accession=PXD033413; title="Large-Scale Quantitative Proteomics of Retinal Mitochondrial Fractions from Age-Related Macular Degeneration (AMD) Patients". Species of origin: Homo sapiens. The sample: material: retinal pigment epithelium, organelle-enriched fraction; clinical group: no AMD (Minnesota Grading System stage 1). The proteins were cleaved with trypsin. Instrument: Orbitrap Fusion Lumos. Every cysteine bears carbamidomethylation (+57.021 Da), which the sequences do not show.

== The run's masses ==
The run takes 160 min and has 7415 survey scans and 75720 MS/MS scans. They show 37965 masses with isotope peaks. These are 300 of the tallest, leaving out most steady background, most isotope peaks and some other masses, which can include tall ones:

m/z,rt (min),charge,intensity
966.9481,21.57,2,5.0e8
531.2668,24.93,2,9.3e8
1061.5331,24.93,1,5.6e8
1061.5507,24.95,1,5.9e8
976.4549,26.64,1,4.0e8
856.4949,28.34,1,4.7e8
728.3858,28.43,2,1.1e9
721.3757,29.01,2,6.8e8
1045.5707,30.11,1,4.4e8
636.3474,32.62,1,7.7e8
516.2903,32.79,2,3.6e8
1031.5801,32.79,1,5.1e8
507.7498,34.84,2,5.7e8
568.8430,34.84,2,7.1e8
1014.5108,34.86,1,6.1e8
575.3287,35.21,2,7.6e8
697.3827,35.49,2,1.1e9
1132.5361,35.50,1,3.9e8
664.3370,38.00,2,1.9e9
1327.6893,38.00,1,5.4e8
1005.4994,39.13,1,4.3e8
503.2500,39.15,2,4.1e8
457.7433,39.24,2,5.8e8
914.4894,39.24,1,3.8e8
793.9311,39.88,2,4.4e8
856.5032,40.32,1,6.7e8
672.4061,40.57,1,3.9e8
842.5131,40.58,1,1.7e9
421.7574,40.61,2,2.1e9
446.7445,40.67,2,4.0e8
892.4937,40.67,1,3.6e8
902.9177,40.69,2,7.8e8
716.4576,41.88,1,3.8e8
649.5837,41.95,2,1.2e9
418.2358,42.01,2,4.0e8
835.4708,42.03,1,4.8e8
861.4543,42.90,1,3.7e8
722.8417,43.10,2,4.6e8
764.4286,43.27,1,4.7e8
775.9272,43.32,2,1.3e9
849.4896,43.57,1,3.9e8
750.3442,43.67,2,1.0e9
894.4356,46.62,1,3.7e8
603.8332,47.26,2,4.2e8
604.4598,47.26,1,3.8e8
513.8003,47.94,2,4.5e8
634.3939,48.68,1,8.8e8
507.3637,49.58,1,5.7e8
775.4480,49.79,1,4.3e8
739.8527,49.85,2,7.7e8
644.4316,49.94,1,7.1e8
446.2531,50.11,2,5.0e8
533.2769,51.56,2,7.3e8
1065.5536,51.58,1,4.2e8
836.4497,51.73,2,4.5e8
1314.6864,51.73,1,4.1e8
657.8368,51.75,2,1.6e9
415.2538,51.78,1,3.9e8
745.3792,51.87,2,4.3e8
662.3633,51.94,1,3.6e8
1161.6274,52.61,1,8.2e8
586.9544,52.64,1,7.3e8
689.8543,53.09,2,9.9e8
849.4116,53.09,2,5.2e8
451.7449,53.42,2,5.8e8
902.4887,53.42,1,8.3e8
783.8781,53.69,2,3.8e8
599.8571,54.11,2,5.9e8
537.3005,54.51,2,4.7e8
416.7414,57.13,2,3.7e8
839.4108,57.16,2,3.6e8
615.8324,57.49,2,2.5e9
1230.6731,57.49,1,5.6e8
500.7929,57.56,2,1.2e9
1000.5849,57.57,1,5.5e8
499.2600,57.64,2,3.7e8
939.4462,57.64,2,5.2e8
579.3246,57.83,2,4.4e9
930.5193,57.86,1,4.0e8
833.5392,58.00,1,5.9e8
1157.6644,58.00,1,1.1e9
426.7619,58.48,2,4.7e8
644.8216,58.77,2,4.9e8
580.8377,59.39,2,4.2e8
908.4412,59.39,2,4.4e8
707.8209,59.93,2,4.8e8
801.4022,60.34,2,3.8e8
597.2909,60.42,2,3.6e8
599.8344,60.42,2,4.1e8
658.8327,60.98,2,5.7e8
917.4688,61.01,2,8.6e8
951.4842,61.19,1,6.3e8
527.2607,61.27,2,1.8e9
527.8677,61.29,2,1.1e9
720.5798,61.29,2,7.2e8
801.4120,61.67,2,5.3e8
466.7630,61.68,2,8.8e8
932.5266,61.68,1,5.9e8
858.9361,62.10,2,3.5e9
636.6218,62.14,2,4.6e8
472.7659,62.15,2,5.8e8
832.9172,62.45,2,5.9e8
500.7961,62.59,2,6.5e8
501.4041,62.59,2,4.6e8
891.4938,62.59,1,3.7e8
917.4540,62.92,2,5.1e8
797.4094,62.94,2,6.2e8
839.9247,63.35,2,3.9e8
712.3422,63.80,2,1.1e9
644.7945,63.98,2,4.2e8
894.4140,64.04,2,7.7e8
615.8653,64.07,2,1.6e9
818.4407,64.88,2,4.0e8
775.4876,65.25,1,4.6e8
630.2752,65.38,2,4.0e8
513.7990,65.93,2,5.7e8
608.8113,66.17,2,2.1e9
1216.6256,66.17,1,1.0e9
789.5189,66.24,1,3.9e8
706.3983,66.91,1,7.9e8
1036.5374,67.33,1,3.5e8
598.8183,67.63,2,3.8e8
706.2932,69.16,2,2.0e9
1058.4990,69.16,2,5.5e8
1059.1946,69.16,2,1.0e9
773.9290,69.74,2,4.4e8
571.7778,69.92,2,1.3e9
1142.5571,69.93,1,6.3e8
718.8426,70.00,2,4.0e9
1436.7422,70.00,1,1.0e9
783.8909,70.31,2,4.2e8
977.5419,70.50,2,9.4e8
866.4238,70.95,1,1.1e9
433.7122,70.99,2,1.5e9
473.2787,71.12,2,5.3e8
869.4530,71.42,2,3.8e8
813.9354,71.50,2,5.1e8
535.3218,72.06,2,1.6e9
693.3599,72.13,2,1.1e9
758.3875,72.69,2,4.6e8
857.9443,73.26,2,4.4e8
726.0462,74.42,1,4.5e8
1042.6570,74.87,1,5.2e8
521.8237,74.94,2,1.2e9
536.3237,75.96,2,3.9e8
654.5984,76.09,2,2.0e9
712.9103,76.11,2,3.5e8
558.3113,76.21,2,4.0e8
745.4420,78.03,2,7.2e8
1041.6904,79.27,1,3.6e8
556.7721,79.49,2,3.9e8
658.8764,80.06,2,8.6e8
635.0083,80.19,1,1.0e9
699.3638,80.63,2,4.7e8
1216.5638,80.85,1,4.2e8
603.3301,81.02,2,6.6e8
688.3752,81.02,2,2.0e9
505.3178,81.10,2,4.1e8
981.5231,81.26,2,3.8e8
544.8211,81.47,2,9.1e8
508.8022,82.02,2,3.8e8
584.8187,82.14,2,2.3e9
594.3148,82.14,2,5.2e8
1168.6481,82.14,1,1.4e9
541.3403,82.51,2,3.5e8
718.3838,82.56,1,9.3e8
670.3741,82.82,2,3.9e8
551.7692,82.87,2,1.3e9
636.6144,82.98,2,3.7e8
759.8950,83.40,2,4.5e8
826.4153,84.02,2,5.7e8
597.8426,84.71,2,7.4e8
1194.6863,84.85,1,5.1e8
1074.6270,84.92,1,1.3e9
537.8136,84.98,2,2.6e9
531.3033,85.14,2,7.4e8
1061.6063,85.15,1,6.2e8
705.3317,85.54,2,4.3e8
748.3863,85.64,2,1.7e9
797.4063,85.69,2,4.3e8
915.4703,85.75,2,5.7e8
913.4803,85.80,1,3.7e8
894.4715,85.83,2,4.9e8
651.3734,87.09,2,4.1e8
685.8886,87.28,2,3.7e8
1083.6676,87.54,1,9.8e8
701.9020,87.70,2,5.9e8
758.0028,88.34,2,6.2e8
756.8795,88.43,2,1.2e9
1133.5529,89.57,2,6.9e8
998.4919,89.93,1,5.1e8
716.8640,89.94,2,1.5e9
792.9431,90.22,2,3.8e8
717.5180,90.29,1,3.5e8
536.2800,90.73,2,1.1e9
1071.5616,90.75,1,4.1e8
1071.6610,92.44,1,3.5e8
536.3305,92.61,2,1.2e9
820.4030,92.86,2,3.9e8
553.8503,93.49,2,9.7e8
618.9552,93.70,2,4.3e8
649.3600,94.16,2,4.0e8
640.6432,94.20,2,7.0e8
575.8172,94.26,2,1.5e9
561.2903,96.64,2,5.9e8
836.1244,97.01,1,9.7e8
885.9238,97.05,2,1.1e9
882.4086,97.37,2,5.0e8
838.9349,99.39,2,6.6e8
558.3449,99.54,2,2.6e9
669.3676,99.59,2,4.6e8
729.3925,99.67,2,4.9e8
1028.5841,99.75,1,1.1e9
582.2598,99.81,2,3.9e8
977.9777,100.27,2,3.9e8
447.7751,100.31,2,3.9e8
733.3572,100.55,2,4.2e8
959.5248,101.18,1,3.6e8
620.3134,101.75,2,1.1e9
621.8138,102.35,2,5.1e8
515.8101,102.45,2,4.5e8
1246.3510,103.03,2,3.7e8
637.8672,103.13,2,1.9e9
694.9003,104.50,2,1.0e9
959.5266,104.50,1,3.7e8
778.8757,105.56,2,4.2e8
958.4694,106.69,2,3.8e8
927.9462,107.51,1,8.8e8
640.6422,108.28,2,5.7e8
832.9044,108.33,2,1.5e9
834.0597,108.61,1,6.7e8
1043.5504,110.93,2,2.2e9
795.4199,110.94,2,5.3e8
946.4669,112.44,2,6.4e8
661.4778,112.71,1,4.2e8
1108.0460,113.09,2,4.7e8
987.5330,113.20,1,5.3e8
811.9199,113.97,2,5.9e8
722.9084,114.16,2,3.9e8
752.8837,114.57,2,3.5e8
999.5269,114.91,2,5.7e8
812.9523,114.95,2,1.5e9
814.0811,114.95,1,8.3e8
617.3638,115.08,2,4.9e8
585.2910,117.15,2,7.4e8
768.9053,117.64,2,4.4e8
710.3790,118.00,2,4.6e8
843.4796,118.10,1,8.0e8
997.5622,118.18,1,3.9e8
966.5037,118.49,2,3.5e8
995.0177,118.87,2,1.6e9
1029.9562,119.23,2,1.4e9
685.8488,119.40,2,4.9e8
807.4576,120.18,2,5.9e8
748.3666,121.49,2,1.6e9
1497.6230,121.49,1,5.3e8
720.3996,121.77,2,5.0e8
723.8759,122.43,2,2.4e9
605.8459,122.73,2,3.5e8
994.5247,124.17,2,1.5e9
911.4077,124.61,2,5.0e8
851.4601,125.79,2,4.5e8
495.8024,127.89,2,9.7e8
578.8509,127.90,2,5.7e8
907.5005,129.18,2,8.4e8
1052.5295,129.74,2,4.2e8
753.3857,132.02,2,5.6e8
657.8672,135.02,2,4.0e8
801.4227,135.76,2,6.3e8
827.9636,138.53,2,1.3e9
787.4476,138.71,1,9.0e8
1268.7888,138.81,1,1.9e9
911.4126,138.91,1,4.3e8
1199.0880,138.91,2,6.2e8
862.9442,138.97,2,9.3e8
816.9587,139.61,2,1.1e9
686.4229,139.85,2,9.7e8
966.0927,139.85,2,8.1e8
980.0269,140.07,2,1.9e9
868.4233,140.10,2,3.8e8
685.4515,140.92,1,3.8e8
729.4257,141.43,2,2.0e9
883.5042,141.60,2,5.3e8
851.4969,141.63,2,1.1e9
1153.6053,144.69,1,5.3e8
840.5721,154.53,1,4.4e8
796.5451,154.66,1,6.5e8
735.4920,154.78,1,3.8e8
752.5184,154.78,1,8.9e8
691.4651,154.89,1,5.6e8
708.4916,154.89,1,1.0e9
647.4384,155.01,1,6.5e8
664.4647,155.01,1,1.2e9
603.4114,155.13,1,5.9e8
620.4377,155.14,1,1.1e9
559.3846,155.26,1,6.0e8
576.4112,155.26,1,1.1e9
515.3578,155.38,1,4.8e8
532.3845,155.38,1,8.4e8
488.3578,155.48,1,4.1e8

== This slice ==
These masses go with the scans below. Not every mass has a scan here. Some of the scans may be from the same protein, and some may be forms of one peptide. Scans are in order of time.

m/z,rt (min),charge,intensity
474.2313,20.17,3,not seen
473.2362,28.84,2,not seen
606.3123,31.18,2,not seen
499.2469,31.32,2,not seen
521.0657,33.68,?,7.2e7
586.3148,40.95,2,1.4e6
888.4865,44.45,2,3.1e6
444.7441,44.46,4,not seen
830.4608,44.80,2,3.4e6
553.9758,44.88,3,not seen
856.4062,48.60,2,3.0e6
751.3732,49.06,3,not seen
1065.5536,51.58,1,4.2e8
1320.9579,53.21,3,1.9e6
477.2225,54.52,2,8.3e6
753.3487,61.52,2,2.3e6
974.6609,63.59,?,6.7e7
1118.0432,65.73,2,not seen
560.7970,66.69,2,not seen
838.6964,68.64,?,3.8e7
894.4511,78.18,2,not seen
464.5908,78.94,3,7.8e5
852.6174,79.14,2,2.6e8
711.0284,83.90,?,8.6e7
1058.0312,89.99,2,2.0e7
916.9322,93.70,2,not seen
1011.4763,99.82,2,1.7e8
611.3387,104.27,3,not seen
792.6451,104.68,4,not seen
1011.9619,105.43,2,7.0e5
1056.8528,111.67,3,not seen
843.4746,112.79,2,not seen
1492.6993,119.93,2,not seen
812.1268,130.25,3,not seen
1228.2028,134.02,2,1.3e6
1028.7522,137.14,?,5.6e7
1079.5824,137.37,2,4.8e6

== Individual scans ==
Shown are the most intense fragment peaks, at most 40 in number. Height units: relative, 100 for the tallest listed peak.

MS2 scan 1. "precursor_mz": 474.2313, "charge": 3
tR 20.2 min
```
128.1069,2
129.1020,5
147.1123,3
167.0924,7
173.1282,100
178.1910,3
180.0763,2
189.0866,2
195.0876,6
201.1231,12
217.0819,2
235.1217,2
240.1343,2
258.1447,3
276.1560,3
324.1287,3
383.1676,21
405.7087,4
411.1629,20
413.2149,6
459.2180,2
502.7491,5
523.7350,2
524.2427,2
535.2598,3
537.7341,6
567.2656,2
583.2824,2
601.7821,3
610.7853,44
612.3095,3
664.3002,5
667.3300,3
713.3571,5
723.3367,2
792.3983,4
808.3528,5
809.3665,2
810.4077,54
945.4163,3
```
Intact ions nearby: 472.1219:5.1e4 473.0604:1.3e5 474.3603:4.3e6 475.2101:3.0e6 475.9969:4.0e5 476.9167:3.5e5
Candidates:
  SLSEGHPTAQHEK [0.99]
Annotation: a2 (173.13), y7 (810.41), y11++ (610.79), internal SEGH (411.16), b2 (201.12), internal GH-CO (167.09), internal GH (195.09), y3 (413.21), y1-H2O (129.10), y6 (713.36), internal PTAQHE (664.30), y9++ (502.75), y7-H2O (792.40), y7++ (405.71), y2 (276.16), y12++ (667.33), y1 (147.11), internal PTAQH (535.26), y5 (612.31), y11-H2O++ (601.78), y2-H2O (258.14), internal EGH (324.13), y4-NH3 (524.24), y10++ (567.27), b8 (809.37), internal SE-CO (189.09), internal SE (217.08)

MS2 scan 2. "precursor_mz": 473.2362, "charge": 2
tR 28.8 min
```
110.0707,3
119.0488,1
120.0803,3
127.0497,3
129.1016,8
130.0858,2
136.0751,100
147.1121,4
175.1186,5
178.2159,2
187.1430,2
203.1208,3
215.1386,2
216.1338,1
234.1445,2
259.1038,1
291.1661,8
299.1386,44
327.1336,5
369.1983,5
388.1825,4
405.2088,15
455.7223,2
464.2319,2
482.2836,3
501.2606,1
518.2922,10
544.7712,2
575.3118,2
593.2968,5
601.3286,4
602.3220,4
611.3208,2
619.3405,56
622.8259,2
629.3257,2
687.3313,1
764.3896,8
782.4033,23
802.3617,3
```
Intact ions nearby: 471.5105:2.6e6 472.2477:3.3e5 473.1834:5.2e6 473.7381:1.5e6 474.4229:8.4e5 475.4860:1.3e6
Candidates:
  YYTLNGSK [0.99]
Annotation: immonium Y (136.08), y6 (619.34), a2 (299.14), y7 (782.40), y4 (405.21), y5 (518.29), y7-H2O (764.39), y3 (291.17), y1-H2O (129.10), b2 (327.13), y1 (147.11), y6-H2O (601.33), y4-NH3 (388.18), y1-NH3 (130.09), internal TL-CO (187.14), precursor-H2O++ (464.23), internal TL (215.14), y2 (234.14), internal NGS (259.10), y2-H2O (216.13)

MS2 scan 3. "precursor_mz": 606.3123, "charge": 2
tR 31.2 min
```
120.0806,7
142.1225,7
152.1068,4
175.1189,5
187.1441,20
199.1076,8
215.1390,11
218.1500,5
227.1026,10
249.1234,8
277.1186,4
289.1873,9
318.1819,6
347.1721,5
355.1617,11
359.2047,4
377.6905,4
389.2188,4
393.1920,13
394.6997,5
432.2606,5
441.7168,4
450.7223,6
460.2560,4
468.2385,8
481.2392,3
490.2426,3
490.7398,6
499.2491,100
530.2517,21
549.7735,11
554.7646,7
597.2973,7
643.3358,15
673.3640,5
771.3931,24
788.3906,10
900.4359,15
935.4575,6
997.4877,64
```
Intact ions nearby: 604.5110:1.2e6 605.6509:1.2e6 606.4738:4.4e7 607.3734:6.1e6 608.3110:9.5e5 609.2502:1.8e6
Candidates:
  LTPEQLHSMR [0.99]
Annotation: y8++ (499.25), y8 (997.49), y6 (771.39), y4 (530.25), a2 (187.14), y7 (900.44), y5 (643.34), y3 (393.19), internal PEQ (355.16), b2 (215.14), y9++ (549.77), internal PE (227.10), internal TP (199.11), y8-NH3++ (490.74), y7++ (450.72), y1 (175.12), y6-NH3++ (377.69), y7-H2O++ (441.72), y8-H2O++ (490.24)

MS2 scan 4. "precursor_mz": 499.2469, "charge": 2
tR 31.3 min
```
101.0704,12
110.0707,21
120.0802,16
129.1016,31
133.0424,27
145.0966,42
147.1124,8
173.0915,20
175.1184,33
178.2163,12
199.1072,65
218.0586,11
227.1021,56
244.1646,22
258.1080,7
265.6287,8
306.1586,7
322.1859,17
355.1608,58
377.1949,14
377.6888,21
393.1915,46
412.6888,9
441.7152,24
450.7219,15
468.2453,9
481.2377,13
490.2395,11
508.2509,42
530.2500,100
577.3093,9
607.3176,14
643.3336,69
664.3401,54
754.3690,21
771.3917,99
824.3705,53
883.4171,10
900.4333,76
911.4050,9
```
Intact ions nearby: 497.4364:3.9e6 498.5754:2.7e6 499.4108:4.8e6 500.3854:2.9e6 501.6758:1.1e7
Relative to scan 3, the neutral mass is about 214.13 Da lighter. Recurring here: that scan's y1, y3, y4, y5, y6, y7 and y7++.
Candidates:
  PEQLHSMR [0.99]
Annotation: y4 (530.25), y6 (771.39), y7 (900.43), y5 (643.33), a2 (199.11), b3 (355.16), b2 (227.10), y3 (393.19), internal EQLH (508.25), y1 (175.12), y7-H2O++ (441.72), y6-NH3 (754.37), immonium H (110.07), y6-NH3++ (377.69), y7++ (450.72), y6-H2O++ (377.19), immonium Q (101.07), precursor-H2O++ (490.24), b4 (468.25), y4++ (265.63), internal EQ (258.11), y2 (306.16)

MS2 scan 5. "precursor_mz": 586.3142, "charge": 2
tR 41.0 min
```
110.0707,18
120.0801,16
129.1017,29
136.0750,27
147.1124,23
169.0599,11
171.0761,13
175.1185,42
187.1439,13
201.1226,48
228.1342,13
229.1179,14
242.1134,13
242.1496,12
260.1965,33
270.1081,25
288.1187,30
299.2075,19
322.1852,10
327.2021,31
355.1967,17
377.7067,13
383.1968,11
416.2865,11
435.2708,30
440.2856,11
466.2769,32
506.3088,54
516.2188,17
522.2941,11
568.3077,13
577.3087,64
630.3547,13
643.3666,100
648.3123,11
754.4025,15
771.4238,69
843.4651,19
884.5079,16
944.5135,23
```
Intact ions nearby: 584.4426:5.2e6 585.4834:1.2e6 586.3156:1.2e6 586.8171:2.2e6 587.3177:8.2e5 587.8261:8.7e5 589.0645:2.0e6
Candidates:
  EGTLQHAFLR [0.99]
Annotation: y5 (643.37), y6 (771.42), precursor-H2O++ (577.31), y4 (506.31), y1 (175.12), b3 (288.12), y3 (435.27), b3-H2O (270.11), immonium H (110.07), y7 (884.51), immonium F (120.08), y6-NH3 (754.40), y6-NH3++ (377.71), internal LQ (242.15), b2-H2O (169.06), b6-H2O (648.31), y5++ (322.19)

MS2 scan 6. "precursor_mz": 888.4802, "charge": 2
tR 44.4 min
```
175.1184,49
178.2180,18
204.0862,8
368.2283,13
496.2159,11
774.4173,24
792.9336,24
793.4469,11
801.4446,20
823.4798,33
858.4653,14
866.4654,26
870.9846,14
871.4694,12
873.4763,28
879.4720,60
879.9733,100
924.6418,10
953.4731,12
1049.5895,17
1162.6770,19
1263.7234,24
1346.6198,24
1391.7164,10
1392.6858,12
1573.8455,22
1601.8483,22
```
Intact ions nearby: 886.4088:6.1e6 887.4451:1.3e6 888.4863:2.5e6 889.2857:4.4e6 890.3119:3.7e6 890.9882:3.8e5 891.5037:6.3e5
Candidates:
  SSPSHTISRPIPMPIR [0.90]
Annotation: precursor-NH3++ (879.97), precursor-H2O++ (879.47), y1 (175.12), y7 (823.48), y11-NH3 (1263.72), y14-NH3++ (792.93), a15 (1573.85), b15 (1601.85), y14++ (801.44), y10-NH3 (1162.68), y9-NH3 (1049.59), y3-NH3 (368.23), b9 (953.47), b5 (496.22), b13 (1391.72)

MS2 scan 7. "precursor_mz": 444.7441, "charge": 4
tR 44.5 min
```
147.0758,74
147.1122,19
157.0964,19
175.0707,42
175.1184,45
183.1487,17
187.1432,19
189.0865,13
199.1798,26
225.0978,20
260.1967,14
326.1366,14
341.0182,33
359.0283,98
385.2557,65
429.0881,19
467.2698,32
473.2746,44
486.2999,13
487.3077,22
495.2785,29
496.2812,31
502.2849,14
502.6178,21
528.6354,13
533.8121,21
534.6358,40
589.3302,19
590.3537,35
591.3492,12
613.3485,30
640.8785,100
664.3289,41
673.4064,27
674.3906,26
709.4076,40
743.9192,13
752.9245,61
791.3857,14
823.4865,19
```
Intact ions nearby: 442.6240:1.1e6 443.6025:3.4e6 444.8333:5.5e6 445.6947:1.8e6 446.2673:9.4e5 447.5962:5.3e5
Candidates:
  SSPSHTISRPIPMPIR [0.99]
Annotation: y11++ (640.88), a2 (147.08), y3 (385.26), y13++ (752.92), y1 (175.12), y12+++ (473.27), b2 (175.07), y14+++ (534.64), y12++ (709.41), y10++ (590.35), y5 (613.35), y13+++ isotope (502.62), y9++ (533.81), internal SH (225.10), y7 (823.49), y13+++ (502.28), y13-H2O++ (743.92)

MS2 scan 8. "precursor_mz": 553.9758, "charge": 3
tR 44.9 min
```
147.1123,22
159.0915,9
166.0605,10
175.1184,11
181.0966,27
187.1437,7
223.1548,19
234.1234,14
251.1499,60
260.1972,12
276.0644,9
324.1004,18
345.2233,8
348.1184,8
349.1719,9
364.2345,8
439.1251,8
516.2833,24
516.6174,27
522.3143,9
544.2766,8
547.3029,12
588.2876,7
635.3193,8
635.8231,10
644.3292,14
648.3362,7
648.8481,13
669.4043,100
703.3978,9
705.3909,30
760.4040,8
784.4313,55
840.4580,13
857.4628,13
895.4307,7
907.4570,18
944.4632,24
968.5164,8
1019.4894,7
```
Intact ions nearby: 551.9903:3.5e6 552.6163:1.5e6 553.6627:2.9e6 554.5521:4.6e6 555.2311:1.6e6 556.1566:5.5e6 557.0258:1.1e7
Candidates:
  LHISQLQHENSILK [0.99]
Annotation: b2 (251.15), y12++ (705.39), y13+++ isotope (516.62), y13+++ (516.28), y1 (147.11), a2 (223.15), b11++ (644.33), y7 (840.46), y11++ (648.85), y2 (260.20), b11-H2O++ isotope (635.82), y6 (703.40), b3 (364.23), b11-H2O++ (635.32), y8 (968.52), y3++ (187.14)

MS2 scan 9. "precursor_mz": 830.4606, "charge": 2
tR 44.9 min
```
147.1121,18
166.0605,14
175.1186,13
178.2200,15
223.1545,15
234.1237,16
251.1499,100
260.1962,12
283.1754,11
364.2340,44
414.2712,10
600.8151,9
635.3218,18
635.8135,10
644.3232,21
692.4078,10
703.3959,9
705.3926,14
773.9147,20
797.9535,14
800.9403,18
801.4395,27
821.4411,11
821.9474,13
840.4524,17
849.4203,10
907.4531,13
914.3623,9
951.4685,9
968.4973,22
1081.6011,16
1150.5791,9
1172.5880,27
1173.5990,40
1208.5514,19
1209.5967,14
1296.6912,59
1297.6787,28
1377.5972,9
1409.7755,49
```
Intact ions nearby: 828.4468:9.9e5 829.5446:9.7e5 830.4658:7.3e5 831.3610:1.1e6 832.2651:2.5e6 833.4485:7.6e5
Same neutral mass as scan 8, in a different charge state and at about the same time. Recurring here: scan 8's b2, b3, b11++, y1, y2, y6, y7 and y12++.
Candidates:
  LHISQLQHENSILK [0.99]
Annotation: b2 (251.15), y11 (1296.69), y12 (1409.78), b3 (364.23), b11++ (644.32), y13++ (773.91), b11-H2O++ (635.32), y1 (147.11), y7 (840.45), y9 (1081.60), a2 (223.15), y12++ (705.39), precursor-NH3++ (821.95), y2 (260.20), b11-NH3++ (635.81), b6 (692.41), y6 (703.40), b10++ (600.82)

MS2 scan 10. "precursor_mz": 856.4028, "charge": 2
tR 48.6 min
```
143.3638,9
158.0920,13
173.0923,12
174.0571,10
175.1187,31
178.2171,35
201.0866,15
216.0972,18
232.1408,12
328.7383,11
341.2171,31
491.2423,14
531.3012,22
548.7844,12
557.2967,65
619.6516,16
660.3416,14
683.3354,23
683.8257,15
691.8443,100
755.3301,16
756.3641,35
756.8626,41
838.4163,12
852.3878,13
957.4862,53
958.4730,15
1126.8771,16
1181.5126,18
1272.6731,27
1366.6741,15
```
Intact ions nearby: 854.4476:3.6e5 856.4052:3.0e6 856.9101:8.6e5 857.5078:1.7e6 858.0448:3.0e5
Candidates:
  AEEPGDRPAEEWLGR [0.99]
Annotation: y12++ (691.84), y9++ (557.30), y8 (957.49), y13++ isotope (756.86), y13++ (756.36), y1 (175.12), y12-NH3++ (683.34), y4 (531.30), b11 (1181.51), b7 (755.33), b2 (201.09), y5 (660.34), y1-NH3 (158.09), b8 (852.39), y9-NH3++ (548.78), a2 (173.09), y2 (232.14)

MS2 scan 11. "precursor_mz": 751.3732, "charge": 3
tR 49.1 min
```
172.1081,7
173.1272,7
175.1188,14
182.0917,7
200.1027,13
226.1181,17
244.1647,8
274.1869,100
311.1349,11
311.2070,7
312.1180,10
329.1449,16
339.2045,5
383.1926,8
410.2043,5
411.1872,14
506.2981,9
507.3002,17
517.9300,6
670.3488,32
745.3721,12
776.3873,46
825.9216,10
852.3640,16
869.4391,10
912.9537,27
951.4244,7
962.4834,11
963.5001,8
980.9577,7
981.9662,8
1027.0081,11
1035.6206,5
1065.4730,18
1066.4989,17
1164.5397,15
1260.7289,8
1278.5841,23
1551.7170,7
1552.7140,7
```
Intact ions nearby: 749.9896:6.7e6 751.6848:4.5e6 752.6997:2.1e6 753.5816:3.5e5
Candidates:
  QAEVSSVPDHLTSCVRPDVR [0.90]
Annotation: y2 (274.19), y13++ (776.39), y11++ (670.35), y16++ (912.95), b3 (329.14), y1 (175.12), b4-NH3 (411.19), b2 (200.10), precursor-H2O+++ (745.37), y18++ (1027.01), y17++ (962.48), b3-H2O (311.13), b3-NH3 (312.12), y14++ (825.92), y15++ (869.44), a2 (172.11), b2-H2O (182.09), b18-H2O++ (980.96), b4-H2O (410.20)

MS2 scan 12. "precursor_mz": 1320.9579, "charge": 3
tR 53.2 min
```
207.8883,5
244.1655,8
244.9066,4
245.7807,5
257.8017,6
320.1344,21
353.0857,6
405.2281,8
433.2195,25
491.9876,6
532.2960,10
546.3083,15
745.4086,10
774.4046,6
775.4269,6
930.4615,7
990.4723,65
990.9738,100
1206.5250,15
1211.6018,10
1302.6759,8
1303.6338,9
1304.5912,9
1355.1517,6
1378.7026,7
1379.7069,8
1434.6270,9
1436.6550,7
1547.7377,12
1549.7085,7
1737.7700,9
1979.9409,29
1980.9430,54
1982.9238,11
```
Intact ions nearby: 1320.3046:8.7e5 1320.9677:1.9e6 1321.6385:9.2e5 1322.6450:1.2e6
Candidates: unassigned

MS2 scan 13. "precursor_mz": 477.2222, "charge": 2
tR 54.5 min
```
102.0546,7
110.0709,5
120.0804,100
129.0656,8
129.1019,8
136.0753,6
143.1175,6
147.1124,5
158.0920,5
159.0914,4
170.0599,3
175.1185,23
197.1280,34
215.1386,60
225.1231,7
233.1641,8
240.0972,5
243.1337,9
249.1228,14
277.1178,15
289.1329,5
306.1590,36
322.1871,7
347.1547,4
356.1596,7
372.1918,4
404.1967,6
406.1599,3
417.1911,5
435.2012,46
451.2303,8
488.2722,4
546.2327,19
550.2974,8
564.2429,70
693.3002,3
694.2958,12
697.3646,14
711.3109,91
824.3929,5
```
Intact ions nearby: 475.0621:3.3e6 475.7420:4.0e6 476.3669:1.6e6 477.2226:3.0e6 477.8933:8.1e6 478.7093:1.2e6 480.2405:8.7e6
Candidates:
  ELFEEMR [0.99]
Annotation: immonium F (120.08), y5 (711.31), y4 (564.24), a2 (215.14), y3 (435.20), y2 (306.16), y1 (175.12), y4-H2O (546.23), internal FE (277.12), internal FE-CO (249.12), b2 (243.13), a1 (102.05), y5++ (356.16), b2-H2O (225.12), y2-NH3 (289.13), y3-H2O (417.19), y1-NH3 (158.09), y6 (824.39), b3-H2O (372.19), y5-H2O++ (347.15), internal FEE (406.16), y5-H2O (693.30)

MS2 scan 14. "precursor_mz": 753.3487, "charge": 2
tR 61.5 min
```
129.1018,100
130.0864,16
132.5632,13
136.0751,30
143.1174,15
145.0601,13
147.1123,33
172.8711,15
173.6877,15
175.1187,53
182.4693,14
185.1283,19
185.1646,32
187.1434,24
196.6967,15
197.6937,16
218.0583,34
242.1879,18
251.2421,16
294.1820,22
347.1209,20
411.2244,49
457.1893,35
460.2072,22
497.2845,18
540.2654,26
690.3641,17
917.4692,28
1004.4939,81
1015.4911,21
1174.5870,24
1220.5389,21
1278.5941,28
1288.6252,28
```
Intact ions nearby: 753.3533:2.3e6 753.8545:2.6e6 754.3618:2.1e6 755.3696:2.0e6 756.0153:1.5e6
Candidates:
  GCNGLSYTLEYTK [0.99]
Annotation: y1-H2O (129.10), y8 (1004.49), y3 (411.22), b2 (218.06), y1 (147.11), immonium Y (136.08), y7 (917.47), y11 (1288.63), y4 (540.27), y10 (1174.59), y1-NH3 (130.09)

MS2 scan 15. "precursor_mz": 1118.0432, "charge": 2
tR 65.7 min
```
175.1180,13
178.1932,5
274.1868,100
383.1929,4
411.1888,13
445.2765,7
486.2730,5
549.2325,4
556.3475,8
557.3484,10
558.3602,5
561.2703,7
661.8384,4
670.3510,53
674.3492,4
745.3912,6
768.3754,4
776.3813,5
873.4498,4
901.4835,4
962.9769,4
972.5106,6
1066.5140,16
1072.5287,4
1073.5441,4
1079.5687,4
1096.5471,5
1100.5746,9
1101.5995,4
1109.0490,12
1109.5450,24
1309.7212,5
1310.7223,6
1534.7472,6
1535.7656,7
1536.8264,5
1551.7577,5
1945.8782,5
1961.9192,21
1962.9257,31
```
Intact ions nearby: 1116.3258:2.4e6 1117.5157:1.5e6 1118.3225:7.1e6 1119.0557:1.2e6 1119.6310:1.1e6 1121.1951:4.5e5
Against scan 11, the neutral mass is about 17.03 Da lighter. Shared peaks include scan 11's y1, y2, y11++ and y13++.
Candidates:
  (pyro)-QAEVSSVPDHLTSCVRPDVR [0.90]
Annotation: y2 (274.19), y11++ (670.35), b18 isotope (1962.93), precursor-NH3++ (1109.55), b18 (1961.92), y1 (175.12), b4 (411.19), precursor-H2O++ (1109.05), y13-NH3 (1534.75), y13++ (776.38), y13 (1551.76), y4 (486.27), y11-NH3++ (661.84), a4 (383.19), y7 (901.48), y9-NH3 (1072.53)

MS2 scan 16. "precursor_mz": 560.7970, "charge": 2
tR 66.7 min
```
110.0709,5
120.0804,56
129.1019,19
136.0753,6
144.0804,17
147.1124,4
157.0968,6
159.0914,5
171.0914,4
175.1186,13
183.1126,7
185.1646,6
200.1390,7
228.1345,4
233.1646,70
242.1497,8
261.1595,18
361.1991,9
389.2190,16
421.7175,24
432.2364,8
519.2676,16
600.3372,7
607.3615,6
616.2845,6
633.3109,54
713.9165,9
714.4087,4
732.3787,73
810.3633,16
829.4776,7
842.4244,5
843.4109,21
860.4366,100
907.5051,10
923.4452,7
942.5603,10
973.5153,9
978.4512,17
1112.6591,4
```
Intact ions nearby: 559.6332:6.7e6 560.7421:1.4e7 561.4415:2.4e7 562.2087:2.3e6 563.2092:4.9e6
Candidates:
  FLQVNSAWR [0.99]
Annotation: y7 (860.44), y6 (732.38), a2 (233.16), immonium F (120.08), y5 (633.31), y7-H2O++ (421.72), y7-NH3 (843.41), b2 (261.16), y4 (519.27), b3 (389.22), y1 (175.12), y2 (361.20), y8 (973.52), y3 (432.24), internal LQ (242.15), internal QV-CO (200.14), y5-NH3 (616.28), y7-H2O (842.42), immonium W (159.09), internal QV (228.13)

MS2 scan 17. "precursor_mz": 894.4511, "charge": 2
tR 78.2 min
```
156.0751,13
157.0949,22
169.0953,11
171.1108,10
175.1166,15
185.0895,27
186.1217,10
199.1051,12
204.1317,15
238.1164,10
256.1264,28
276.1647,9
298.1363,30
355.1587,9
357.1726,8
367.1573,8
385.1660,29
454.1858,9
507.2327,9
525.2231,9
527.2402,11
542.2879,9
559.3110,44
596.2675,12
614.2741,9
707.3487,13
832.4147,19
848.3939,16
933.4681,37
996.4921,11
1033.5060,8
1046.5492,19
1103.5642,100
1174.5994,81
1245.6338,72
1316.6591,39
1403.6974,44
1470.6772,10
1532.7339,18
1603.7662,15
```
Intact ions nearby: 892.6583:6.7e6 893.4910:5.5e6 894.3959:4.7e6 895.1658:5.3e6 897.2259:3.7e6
Candidates:
  SPAESAAAGLTCLPSVTR [0.99]
Annotation: y10 (1103.56), y11 (1174.60), y12 (1245.63), y5 (559.31), y14 (1403.70), y8 (933.47), internal PAE (298.14), b4 (385.17), b3 (256.13), b2 (185.09), a2 (157.09), y7 (832.41), y9 (1046.55), y1 (175.12), internal PAESAA (527.24), b3-H2O (238.12), b5-H2O (454.19), y5-NH3 (542.29), b7 (614.27), b6-H2O (525.22), y2 (276.16), a4 (357.17), b4-H2O (367.16)

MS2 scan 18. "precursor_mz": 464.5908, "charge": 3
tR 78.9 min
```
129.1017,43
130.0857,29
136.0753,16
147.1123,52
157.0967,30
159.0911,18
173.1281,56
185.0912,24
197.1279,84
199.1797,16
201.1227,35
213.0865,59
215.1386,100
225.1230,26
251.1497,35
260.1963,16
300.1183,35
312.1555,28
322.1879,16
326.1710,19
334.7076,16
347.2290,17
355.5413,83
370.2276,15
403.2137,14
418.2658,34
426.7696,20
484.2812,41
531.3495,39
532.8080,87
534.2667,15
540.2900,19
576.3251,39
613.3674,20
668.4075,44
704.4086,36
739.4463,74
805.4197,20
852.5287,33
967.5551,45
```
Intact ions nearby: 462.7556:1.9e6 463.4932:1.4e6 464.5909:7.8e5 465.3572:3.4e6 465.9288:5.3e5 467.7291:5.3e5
Candidates:
  ELPSTFGQLSALK isolated at M+1 [0.85]
Annotation: a2 (215.14), y1 (147.11), y1-H2O (129.10), y5 (531.35), y4-NH3++ (201.12), y4 (418.27), y1-NH3 (130.09), b2-H2O (225.12), y2 (260.20)
Another precursor seems to contribute: ELSPDIAHLASLK/3 at m/z 465.26, with y3 (347.23), y6 (668.41), y7 (739.45), y8 (852.53), y9 (967.56)

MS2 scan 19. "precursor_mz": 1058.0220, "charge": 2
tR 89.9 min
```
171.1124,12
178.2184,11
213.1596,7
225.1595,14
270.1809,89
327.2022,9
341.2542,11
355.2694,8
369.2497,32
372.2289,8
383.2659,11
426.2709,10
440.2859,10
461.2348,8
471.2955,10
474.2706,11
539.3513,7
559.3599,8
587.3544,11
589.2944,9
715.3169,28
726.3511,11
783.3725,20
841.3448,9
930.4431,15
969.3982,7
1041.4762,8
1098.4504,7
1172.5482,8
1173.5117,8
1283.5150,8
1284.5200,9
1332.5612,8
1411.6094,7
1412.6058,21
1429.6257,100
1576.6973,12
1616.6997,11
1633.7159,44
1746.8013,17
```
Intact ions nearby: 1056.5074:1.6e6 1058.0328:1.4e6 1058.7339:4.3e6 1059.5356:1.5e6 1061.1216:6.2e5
Candidates:
  GLVVLGFPCNQFGHQENAK [0.99]
Annotation: y12 (1429.63), b3 (270.18), y14 (1633.72), b4 (369.25), y12++ (715.32), y12-NH3 (1412.61), y7 (783.37), y15 (1746.80), y8 (930.44), b2 (171.11), y13 (1576.70), y14-NH3 (1616.70), y6 (726.35), a4 (341.25), y5 (589.29), y10 (1172.55), y9-NH3 (1041.48), y4 (461.23), y12-H2O (1411.61), b6 (539.35), internal LV (213.16)

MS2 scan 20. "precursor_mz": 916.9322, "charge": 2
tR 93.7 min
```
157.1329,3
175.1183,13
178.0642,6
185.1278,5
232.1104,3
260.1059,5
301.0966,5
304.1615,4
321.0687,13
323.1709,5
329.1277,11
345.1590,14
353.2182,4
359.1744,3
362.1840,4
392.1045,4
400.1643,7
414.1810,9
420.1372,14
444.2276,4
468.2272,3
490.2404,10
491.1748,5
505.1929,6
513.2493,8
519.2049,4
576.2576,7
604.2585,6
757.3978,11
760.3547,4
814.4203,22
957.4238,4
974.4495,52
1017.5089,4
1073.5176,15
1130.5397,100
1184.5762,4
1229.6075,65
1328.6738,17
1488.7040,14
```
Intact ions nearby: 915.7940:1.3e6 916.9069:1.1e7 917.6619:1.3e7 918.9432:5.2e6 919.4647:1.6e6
Candidates:
  LACCVVGVCGPGLWER [0.99]
Annotation: y10 (1130.54), y11 (1229.61), y8 (974.45), y7 (814.42), y12 (1328.67), y9 (1073.52), b3 (345.16), y13 (1488.70), internal CCV (420.14), internal CC (321.07), y1 (175.12), y6 (757.40), y3 (490.24), internal VCGP (414.18), b4 (505.19), b5 (604.26), internal CV (260.11), b2 (185.13), internal ACCV (491.17), y8-NH3 (957.42), internal CCVV (519.20), y2 (304.16), internal ACC (392.10), internal CV-CO (232.11), a2 (157.13), internal CVV (359.17)

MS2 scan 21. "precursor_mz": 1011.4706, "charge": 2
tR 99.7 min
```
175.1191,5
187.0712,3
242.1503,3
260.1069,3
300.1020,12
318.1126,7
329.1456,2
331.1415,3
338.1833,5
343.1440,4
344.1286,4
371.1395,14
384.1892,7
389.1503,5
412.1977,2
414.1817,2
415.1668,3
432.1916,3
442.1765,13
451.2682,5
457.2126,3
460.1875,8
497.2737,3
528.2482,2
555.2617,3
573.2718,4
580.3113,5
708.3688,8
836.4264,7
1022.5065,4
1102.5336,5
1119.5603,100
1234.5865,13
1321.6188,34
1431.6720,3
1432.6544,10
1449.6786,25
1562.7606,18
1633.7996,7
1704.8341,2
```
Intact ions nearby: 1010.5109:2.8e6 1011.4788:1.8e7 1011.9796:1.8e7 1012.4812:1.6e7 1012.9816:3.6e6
Candidates:
  EGMAALQSDPWQQELYR [0.99]
Annotation: y8 (1119.56), y10 (1321.62), y11 (1449.68), y12 (1562.76), b4-H2O (371.14), y9 (1234.59), b5-H2O (442.18), b3-H2O (300.10), y11-NH3 (1432.65), b5 (460.19), y5 (708.37), b3 (318.11), y13 (1633.80), y6 (836.43), y1 (175.12), y8-NH3 (1102.53), y3 (451.27), y4 (580.31), y2 (338.18), b4 (389.15), y7 (1022.51), b6 (573.27), b2 (187.07), internal LQ (242.15), y11-H2O (1431.67), internal GMAA (331.14), internal GMA (260.11), b6-H2O (555.26), a5 (432.19), internal PWQ (412.20), y14 (1704.83)

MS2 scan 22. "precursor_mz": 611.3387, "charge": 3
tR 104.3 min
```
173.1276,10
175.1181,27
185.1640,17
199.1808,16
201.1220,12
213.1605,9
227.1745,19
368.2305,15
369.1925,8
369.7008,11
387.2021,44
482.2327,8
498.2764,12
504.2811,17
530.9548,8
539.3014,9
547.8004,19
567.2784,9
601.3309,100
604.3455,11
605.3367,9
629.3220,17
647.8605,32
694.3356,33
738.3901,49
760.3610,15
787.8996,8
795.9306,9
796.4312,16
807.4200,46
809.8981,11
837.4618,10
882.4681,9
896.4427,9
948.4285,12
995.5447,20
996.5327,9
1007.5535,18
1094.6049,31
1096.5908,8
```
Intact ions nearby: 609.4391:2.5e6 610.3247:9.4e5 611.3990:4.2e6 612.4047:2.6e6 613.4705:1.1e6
Candidates:
  AGLGS(-h2o)GLSLSGLVHPELSR [0.80]
Annotation: y5 (601.33), y6 (738.39), b10-H2O (807.42), y12++ (647.86), b13 (1094.60), y1 (175.12), b12 (995.54), y10++ (547.80), y9 (1007.55), y4 (504.28), internal LV-CO (185.16), y16++ isotope (796.43), internal LS (201.12), y6++ (369.70), y11++ (604.35), y7 (837.46), internal LS-CO (173.13), b11 (882.47), y16++ (795.93), precursor-H2O+++ (605.34), internal LV (213.16), y16+++ (530.95)

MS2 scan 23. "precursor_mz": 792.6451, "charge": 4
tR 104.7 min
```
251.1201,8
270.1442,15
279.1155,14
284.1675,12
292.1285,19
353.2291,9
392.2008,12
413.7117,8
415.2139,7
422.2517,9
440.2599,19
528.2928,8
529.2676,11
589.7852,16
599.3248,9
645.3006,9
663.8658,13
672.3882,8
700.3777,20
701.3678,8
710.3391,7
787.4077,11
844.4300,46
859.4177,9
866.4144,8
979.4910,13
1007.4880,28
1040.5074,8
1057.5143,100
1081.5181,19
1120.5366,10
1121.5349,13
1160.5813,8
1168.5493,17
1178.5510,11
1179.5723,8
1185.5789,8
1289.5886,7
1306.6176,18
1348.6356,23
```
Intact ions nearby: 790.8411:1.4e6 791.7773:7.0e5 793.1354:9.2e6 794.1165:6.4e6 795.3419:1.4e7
Candidates:
  RPVSPYSGYNGQLLTSVYQPTEMALMHK [0.99]
Annotation: y9 (1057.51), b8 (844.43), b9 (1007.49), y11 (1348.64), b6 (700.38), internal YQ (292.13), b4 (440.26), b12 (1306.62), y10-NH3 (1168.55), b11++ (589.79), a9 (979.49), b10 (1121.53), y2 (284.17), y9++ (529.27), b11 (1178.55), b7 (787.41), b3 (353.23), b12-NH3++ (645.30), b4-H2O (422.25), y7 (859.42), y5 (599.32), y10 (1185.58), y4 (528.29), y9-NH3 (1040.51), b8-H2O++ (413.71), y15-NH3++ (866.41), y3 (415.21), b12-NH3 (1289.59)

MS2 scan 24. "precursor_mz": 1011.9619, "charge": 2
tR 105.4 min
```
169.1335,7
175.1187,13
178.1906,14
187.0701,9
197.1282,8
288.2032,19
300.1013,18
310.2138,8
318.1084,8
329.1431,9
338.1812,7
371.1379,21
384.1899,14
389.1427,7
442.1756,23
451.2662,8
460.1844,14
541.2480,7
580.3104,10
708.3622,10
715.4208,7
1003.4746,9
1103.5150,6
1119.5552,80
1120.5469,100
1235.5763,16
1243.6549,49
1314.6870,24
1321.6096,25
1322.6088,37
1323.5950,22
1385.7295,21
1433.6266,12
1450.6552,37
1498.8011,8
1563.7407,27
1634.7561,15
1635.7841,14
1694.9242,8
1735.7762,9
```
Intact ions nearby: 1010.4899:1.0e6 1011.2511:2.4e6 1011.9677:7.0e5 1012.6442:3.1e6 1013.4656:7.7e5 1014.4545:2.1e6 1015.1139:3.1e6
Compared with scan 21, the neutral mass is about 0.98 Da heavier. Recurring here: scan 21's b3, b4, b5, y1, y2, y3, y4 and y5. Shifted by that mass: that scan's y8 to 1120.55, y9 to 1235.58, y10 to 1322.61, y11 to 1450.66, y12 to 1563.74.
Candidates:
  EGMAALQSDPWQ(deam)QELYR [0.90]
Annotation: y8 (1120.55), y10 (1322.61), y11 (1450.66), y12 (1563.74), b5-H2O (442.18), b4-H2O (371.14), b3-H2O (300.10), y9 (1235.58), y13 (1634.76), b5 (460.18), y1 (175.12), y11-NH3 (1433.63), y5 (708.36), y4 (580.31), b2 (187.07), b3 (318.11), y3 (451.27), y2 (338.18), b4 (389.14), y8-NH3 (1103.52)

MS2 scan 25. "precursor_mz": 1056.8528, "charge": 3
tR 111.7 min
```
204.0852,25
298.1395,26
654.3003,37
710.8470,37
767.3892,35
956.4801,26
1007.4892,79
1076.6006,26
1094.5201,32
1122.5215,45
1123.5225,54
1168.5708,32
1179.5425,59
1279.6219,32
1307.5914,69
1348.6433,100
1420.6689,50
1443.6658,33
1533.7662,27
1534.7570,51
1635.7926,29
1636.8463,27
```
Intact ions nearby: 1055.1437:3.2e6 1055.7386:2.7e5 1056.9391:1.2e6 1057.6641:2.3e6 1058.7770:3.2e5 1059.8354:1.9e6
Against scan 23, this peptide measures about 0.99 Da heavier. Shared peaks include scan 23's b9 and y11. Shifted by that mass: that scan's b10 to 1122.52, b11 to 1179.54, b12 to 1307.59.
Candidates:
  RPVSPYSGYN(deam)GQLLTSVYQPTEMALMHK [0.90]
Annotation: y11 (1348.64), b9 (1007.49), b12 (1307.59), b11 (1179.54), b10 isotope (1123.52), y13 (1534.76), b13 (1420.67), b10 (1122.52), b13++ (710.85), b12++ (654.30), b14++ (767.39), y10-NH3 (1168.57), a10 (1094.52), y14 (1635.79), b14 (1533.77)

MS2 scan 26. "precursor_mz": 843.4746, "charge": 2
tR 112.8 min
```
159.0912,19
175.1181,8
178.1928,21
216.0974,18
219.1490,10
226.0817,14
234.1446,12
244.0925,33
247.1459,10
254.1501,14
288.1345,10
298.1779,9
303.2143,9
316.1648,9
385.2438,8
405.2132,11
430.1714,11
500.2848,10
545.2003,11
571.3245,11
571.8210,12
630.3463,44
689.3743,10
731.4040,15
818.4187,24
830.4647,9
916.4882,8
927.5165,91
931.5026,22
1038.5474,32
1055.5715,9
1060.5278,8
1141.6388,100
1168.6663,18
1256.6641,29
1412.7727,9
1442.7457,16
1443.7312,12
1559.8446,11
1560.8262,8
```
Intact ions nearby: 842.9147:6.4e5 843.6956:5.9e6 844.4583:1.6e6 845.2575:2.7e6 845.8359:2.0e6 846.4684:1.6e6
Candidates:
  VFGTLLQPVTPSLADK [0.99]
Annotation: y9 (927.52), y6 (630.35), y10-NH3 (1038.55), y11 (1168.67), y7 (731.40), b4 (405.21), b2 (247.15), b5-H2O (500.28), a2 (219.15), y8 (830.46), y10 (1055.57), internal PVT (298.18), internal GTLL (385.24)
Another precursor seems to contribute: NEWDPIIEWAEKR/2 at m/z 843.41, with y1 (175.12), b2 (244.09), y2 (303.21), b3 (430.17), b4 (545.20), y5 (689.37), y6 (818.42), y7 (931.50), y9 (1141.64), y10 (1256.66), y11 (1442.75)

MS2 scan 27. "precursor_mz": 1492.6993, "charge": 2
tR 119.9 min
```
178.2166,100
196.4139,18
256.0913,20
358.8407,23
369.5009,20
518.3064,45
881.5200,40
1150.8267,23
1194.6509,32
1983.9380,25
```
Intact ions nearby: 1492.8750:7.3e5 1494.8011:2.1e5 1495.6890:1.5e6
Candidates:
  INPSETYPAFCTTCFPSEPGLVGPSVR isolated at M+1 [0.60]
Annotation: y9 (881.52), y12 (1194.65)

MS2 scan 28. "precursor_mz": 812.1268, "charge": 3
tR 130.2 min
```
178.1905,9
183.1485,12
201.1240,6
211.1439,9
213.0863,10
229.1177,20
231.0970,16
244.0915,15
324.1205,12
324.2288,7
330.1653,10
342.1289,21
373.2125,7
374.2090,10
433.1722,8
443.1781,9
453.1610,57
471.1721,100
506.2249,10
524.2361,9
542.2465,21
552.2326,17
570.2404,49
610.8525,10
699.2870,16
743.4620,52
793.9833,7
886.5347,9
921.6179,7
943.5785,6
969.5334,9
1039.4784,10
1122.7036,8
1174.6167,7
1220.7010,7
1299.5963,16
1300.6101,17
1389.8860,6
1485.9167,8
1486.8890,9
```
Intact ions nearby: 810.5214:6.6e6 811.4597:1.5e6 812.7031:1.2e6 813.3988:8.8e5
Candidates:
  SFDTVIGAGTPPGLAEPLLVVRPK [0.60]
Annotation: y14++ (743.46), y18++ (886.53), b4-H2O (433.17), y14 (1485.92), y15++ (793.98), y8 (921.62)

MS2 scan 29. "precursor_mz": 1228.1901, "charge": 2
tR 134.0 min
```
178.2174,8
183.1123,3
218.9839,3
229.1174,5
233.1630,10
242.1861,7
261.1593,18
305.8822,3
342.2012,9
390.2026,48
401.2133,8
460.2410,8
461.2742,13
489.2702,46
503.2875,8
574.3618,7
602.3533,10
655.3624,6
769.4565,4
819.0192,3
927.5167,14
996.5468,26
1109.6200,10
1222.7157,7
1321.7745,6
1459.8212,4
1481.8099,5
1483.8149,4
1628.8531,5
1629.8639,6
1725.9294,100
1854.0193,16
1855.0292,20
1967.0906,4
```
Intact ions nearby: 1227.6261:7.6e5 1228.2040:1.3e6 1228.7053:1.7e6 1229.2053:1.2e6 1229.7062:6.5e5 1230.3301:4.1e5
Candidates:
  FLEVIKPFCVILPEIQKPER [0.99]
Annotation: y14 (1725.93), b3 (390.20), b4 (489.27), y8 (996.55), y15 isotope (1855.03), b2 (261.16), y15 (1854.02), y15++ (927.52), a4 (461.27), a2 (233.16), b5 (602.35), y9 (1109.62), internal LEV (342.20), y3 (401.21), internal IK (242.19), a5 (574.36), y10 (1222.72), y13 isotope (1629.86), y11 (1321.77), y12 (1481.81), y13 (1628.85), internal EV (229.12), b12 (1459.82), y16 (1967.09)

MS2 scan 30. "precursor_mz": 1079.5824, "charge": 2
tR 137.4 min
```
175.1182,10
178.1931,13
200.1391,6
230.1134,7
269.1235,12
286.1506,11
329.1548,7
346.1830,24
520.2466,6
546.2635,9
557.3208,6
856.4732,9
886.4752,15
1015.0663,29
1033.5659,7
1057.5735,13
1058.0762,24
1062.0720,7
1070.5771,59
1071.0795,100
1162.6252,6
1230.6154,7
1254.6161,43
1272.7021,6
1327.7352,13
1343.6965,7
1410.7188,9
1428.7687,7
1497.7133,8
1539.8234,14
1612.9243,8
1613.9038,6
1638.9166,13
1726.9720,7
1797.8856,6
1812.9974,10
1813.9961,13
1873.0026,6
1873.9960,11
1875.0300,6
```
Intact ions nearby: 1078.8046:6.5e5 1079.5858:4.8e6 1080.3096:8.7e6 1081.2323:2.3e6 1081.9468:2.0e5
Candidates:
  ERFSPLTTNLINLLAENGR [0.99]
Annotation: precursor-NH3++ (1071.08), precursor-H2O++ (1070.58), y18++ (1015.07), y3 (346.18), y8 (886.48), y15 (1638.92), b16 isotope (1814.00), y12 (1327.74), b2-NH3 (269.12), y17 isotope (1874.00), b2 (286.15), y1 (175.12), b16 (1813.00), y5 (546.26), b14 (1612.92), y13 (1428.77), y3-NH3 (329.15), y17 (1873.00), b11 (1272.70), b4 (520.25)

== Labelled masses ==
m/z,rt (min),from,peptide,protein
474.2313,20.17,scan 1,SLSEGHPTAQHEK,ACADVL
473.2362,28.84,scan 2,YYTLNGSK,ACADVL
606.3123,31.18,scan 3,LTPEQLHSMR,COA3
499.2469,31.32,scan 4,PEQLHSMR,COA3
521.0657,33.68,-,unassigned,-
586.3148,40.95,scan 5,EGTLQHAFLR,NCLN
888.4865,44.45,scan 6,SSPSHTISRPIPMPIR,DTNA
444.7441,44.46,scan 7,SSPSHTISRPIPMPIR,DTNA
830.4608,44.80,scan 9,LHISQLQHENSILK,DCTN1
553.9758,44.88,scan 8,LHISQLQHENSILK,DCTN1
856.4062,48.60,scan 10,AEEPGDRPAEEWLGR,SFT2D3
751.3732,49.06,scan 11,QAEVSSVPDHLTSCVRPDVR,ENPP2
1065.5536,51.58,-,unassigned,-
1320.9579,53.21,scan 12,unassigned,-
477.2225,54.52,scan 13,ELFEEMR,B3GAT3 (or a close relative)
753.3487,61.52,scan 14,GCNGLSYTLEYTK,ISCA1
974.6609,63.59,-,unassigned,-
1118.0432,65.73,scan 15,(pyro)-QAEVSSVPDHLTSCVRPDVR,ENPP2
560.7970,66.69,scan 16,FLQVNSAWR,ALG12
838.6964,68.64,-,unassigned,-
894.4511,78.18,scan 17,SPAESAAAGLTCLPSVTR,SFT2D3
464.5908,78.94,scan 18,ELPSTFGQLSALK isolated at M+1,-
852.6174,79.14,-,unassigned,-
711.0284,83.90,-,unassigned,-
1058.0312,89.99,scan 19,GLVVLGFPCNQFGHQENAK,GPX1
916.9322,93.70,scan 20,LACCVVGVCGPGLWER,SOD3
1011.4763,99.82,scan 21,EGMAALQSDPWQQELYR,ACADVL
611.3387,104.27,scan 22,AGLGS(-h2o)GLSLSGLVHPELSR (uncertain),"ACADVL, if the peptide is right"
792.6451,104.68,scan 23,RPVSPYSGYNGQLLTSVYQPTEMALMHK,GPRC5C
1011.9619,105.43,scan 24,EGMAALQSDPWQ(deam)QELYR,ACADVL
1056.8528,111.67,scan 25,RPVSPYSGYN(deam)GQLLTSVYQPTEMALMHK,GPRC5C
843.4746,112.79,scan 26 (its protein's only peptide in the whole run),VFGTLLQPVTPSLADK,MARS2 (rests on one peptide)
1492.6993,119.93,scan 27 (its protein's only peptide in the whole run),INPSETYPAFCTTCFPSEPGLVGPSVR isolated at M+1 (uncertain),"MARS2, if the peptide is right (rests on one peptide)"
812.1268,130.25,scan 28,SFDTVIGAGTPPGLAEPLLVVRPK (uncertain),"PCNX3, if the peptide is right"
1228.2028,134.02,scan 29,FLEVIKPFCVILPEIQKPER,SEC61A1
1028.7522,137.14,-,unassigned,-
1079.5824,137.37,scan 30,ERFSPLTTNLINLLAENGR,ATP5PO

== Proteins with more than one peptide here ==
- Scans 1, 2, 21 and 24: 3 peptides of Very long-chain specific acyl-CoA dehydrogenase, mitochondrial (ACADVL, P49748). These scans cover residues 240-247, 588-600 and 616-632 of its 655 residues. Scan 22 may belong here too.
- Scans 3 and 4: 2 peptides of Cytochrome c oxidase assembly factor 3 homolog, mitochondrial (COA3, Q9Y2R0). These scans cover residues 30-39 of its 106 residues.
- Scans 10 and 17: 2 peptides of Vesicle transport protein SFT2C (SFT2D3, Q587I9). These scans cover residues 32-46 and 56-73 of its 215 residues.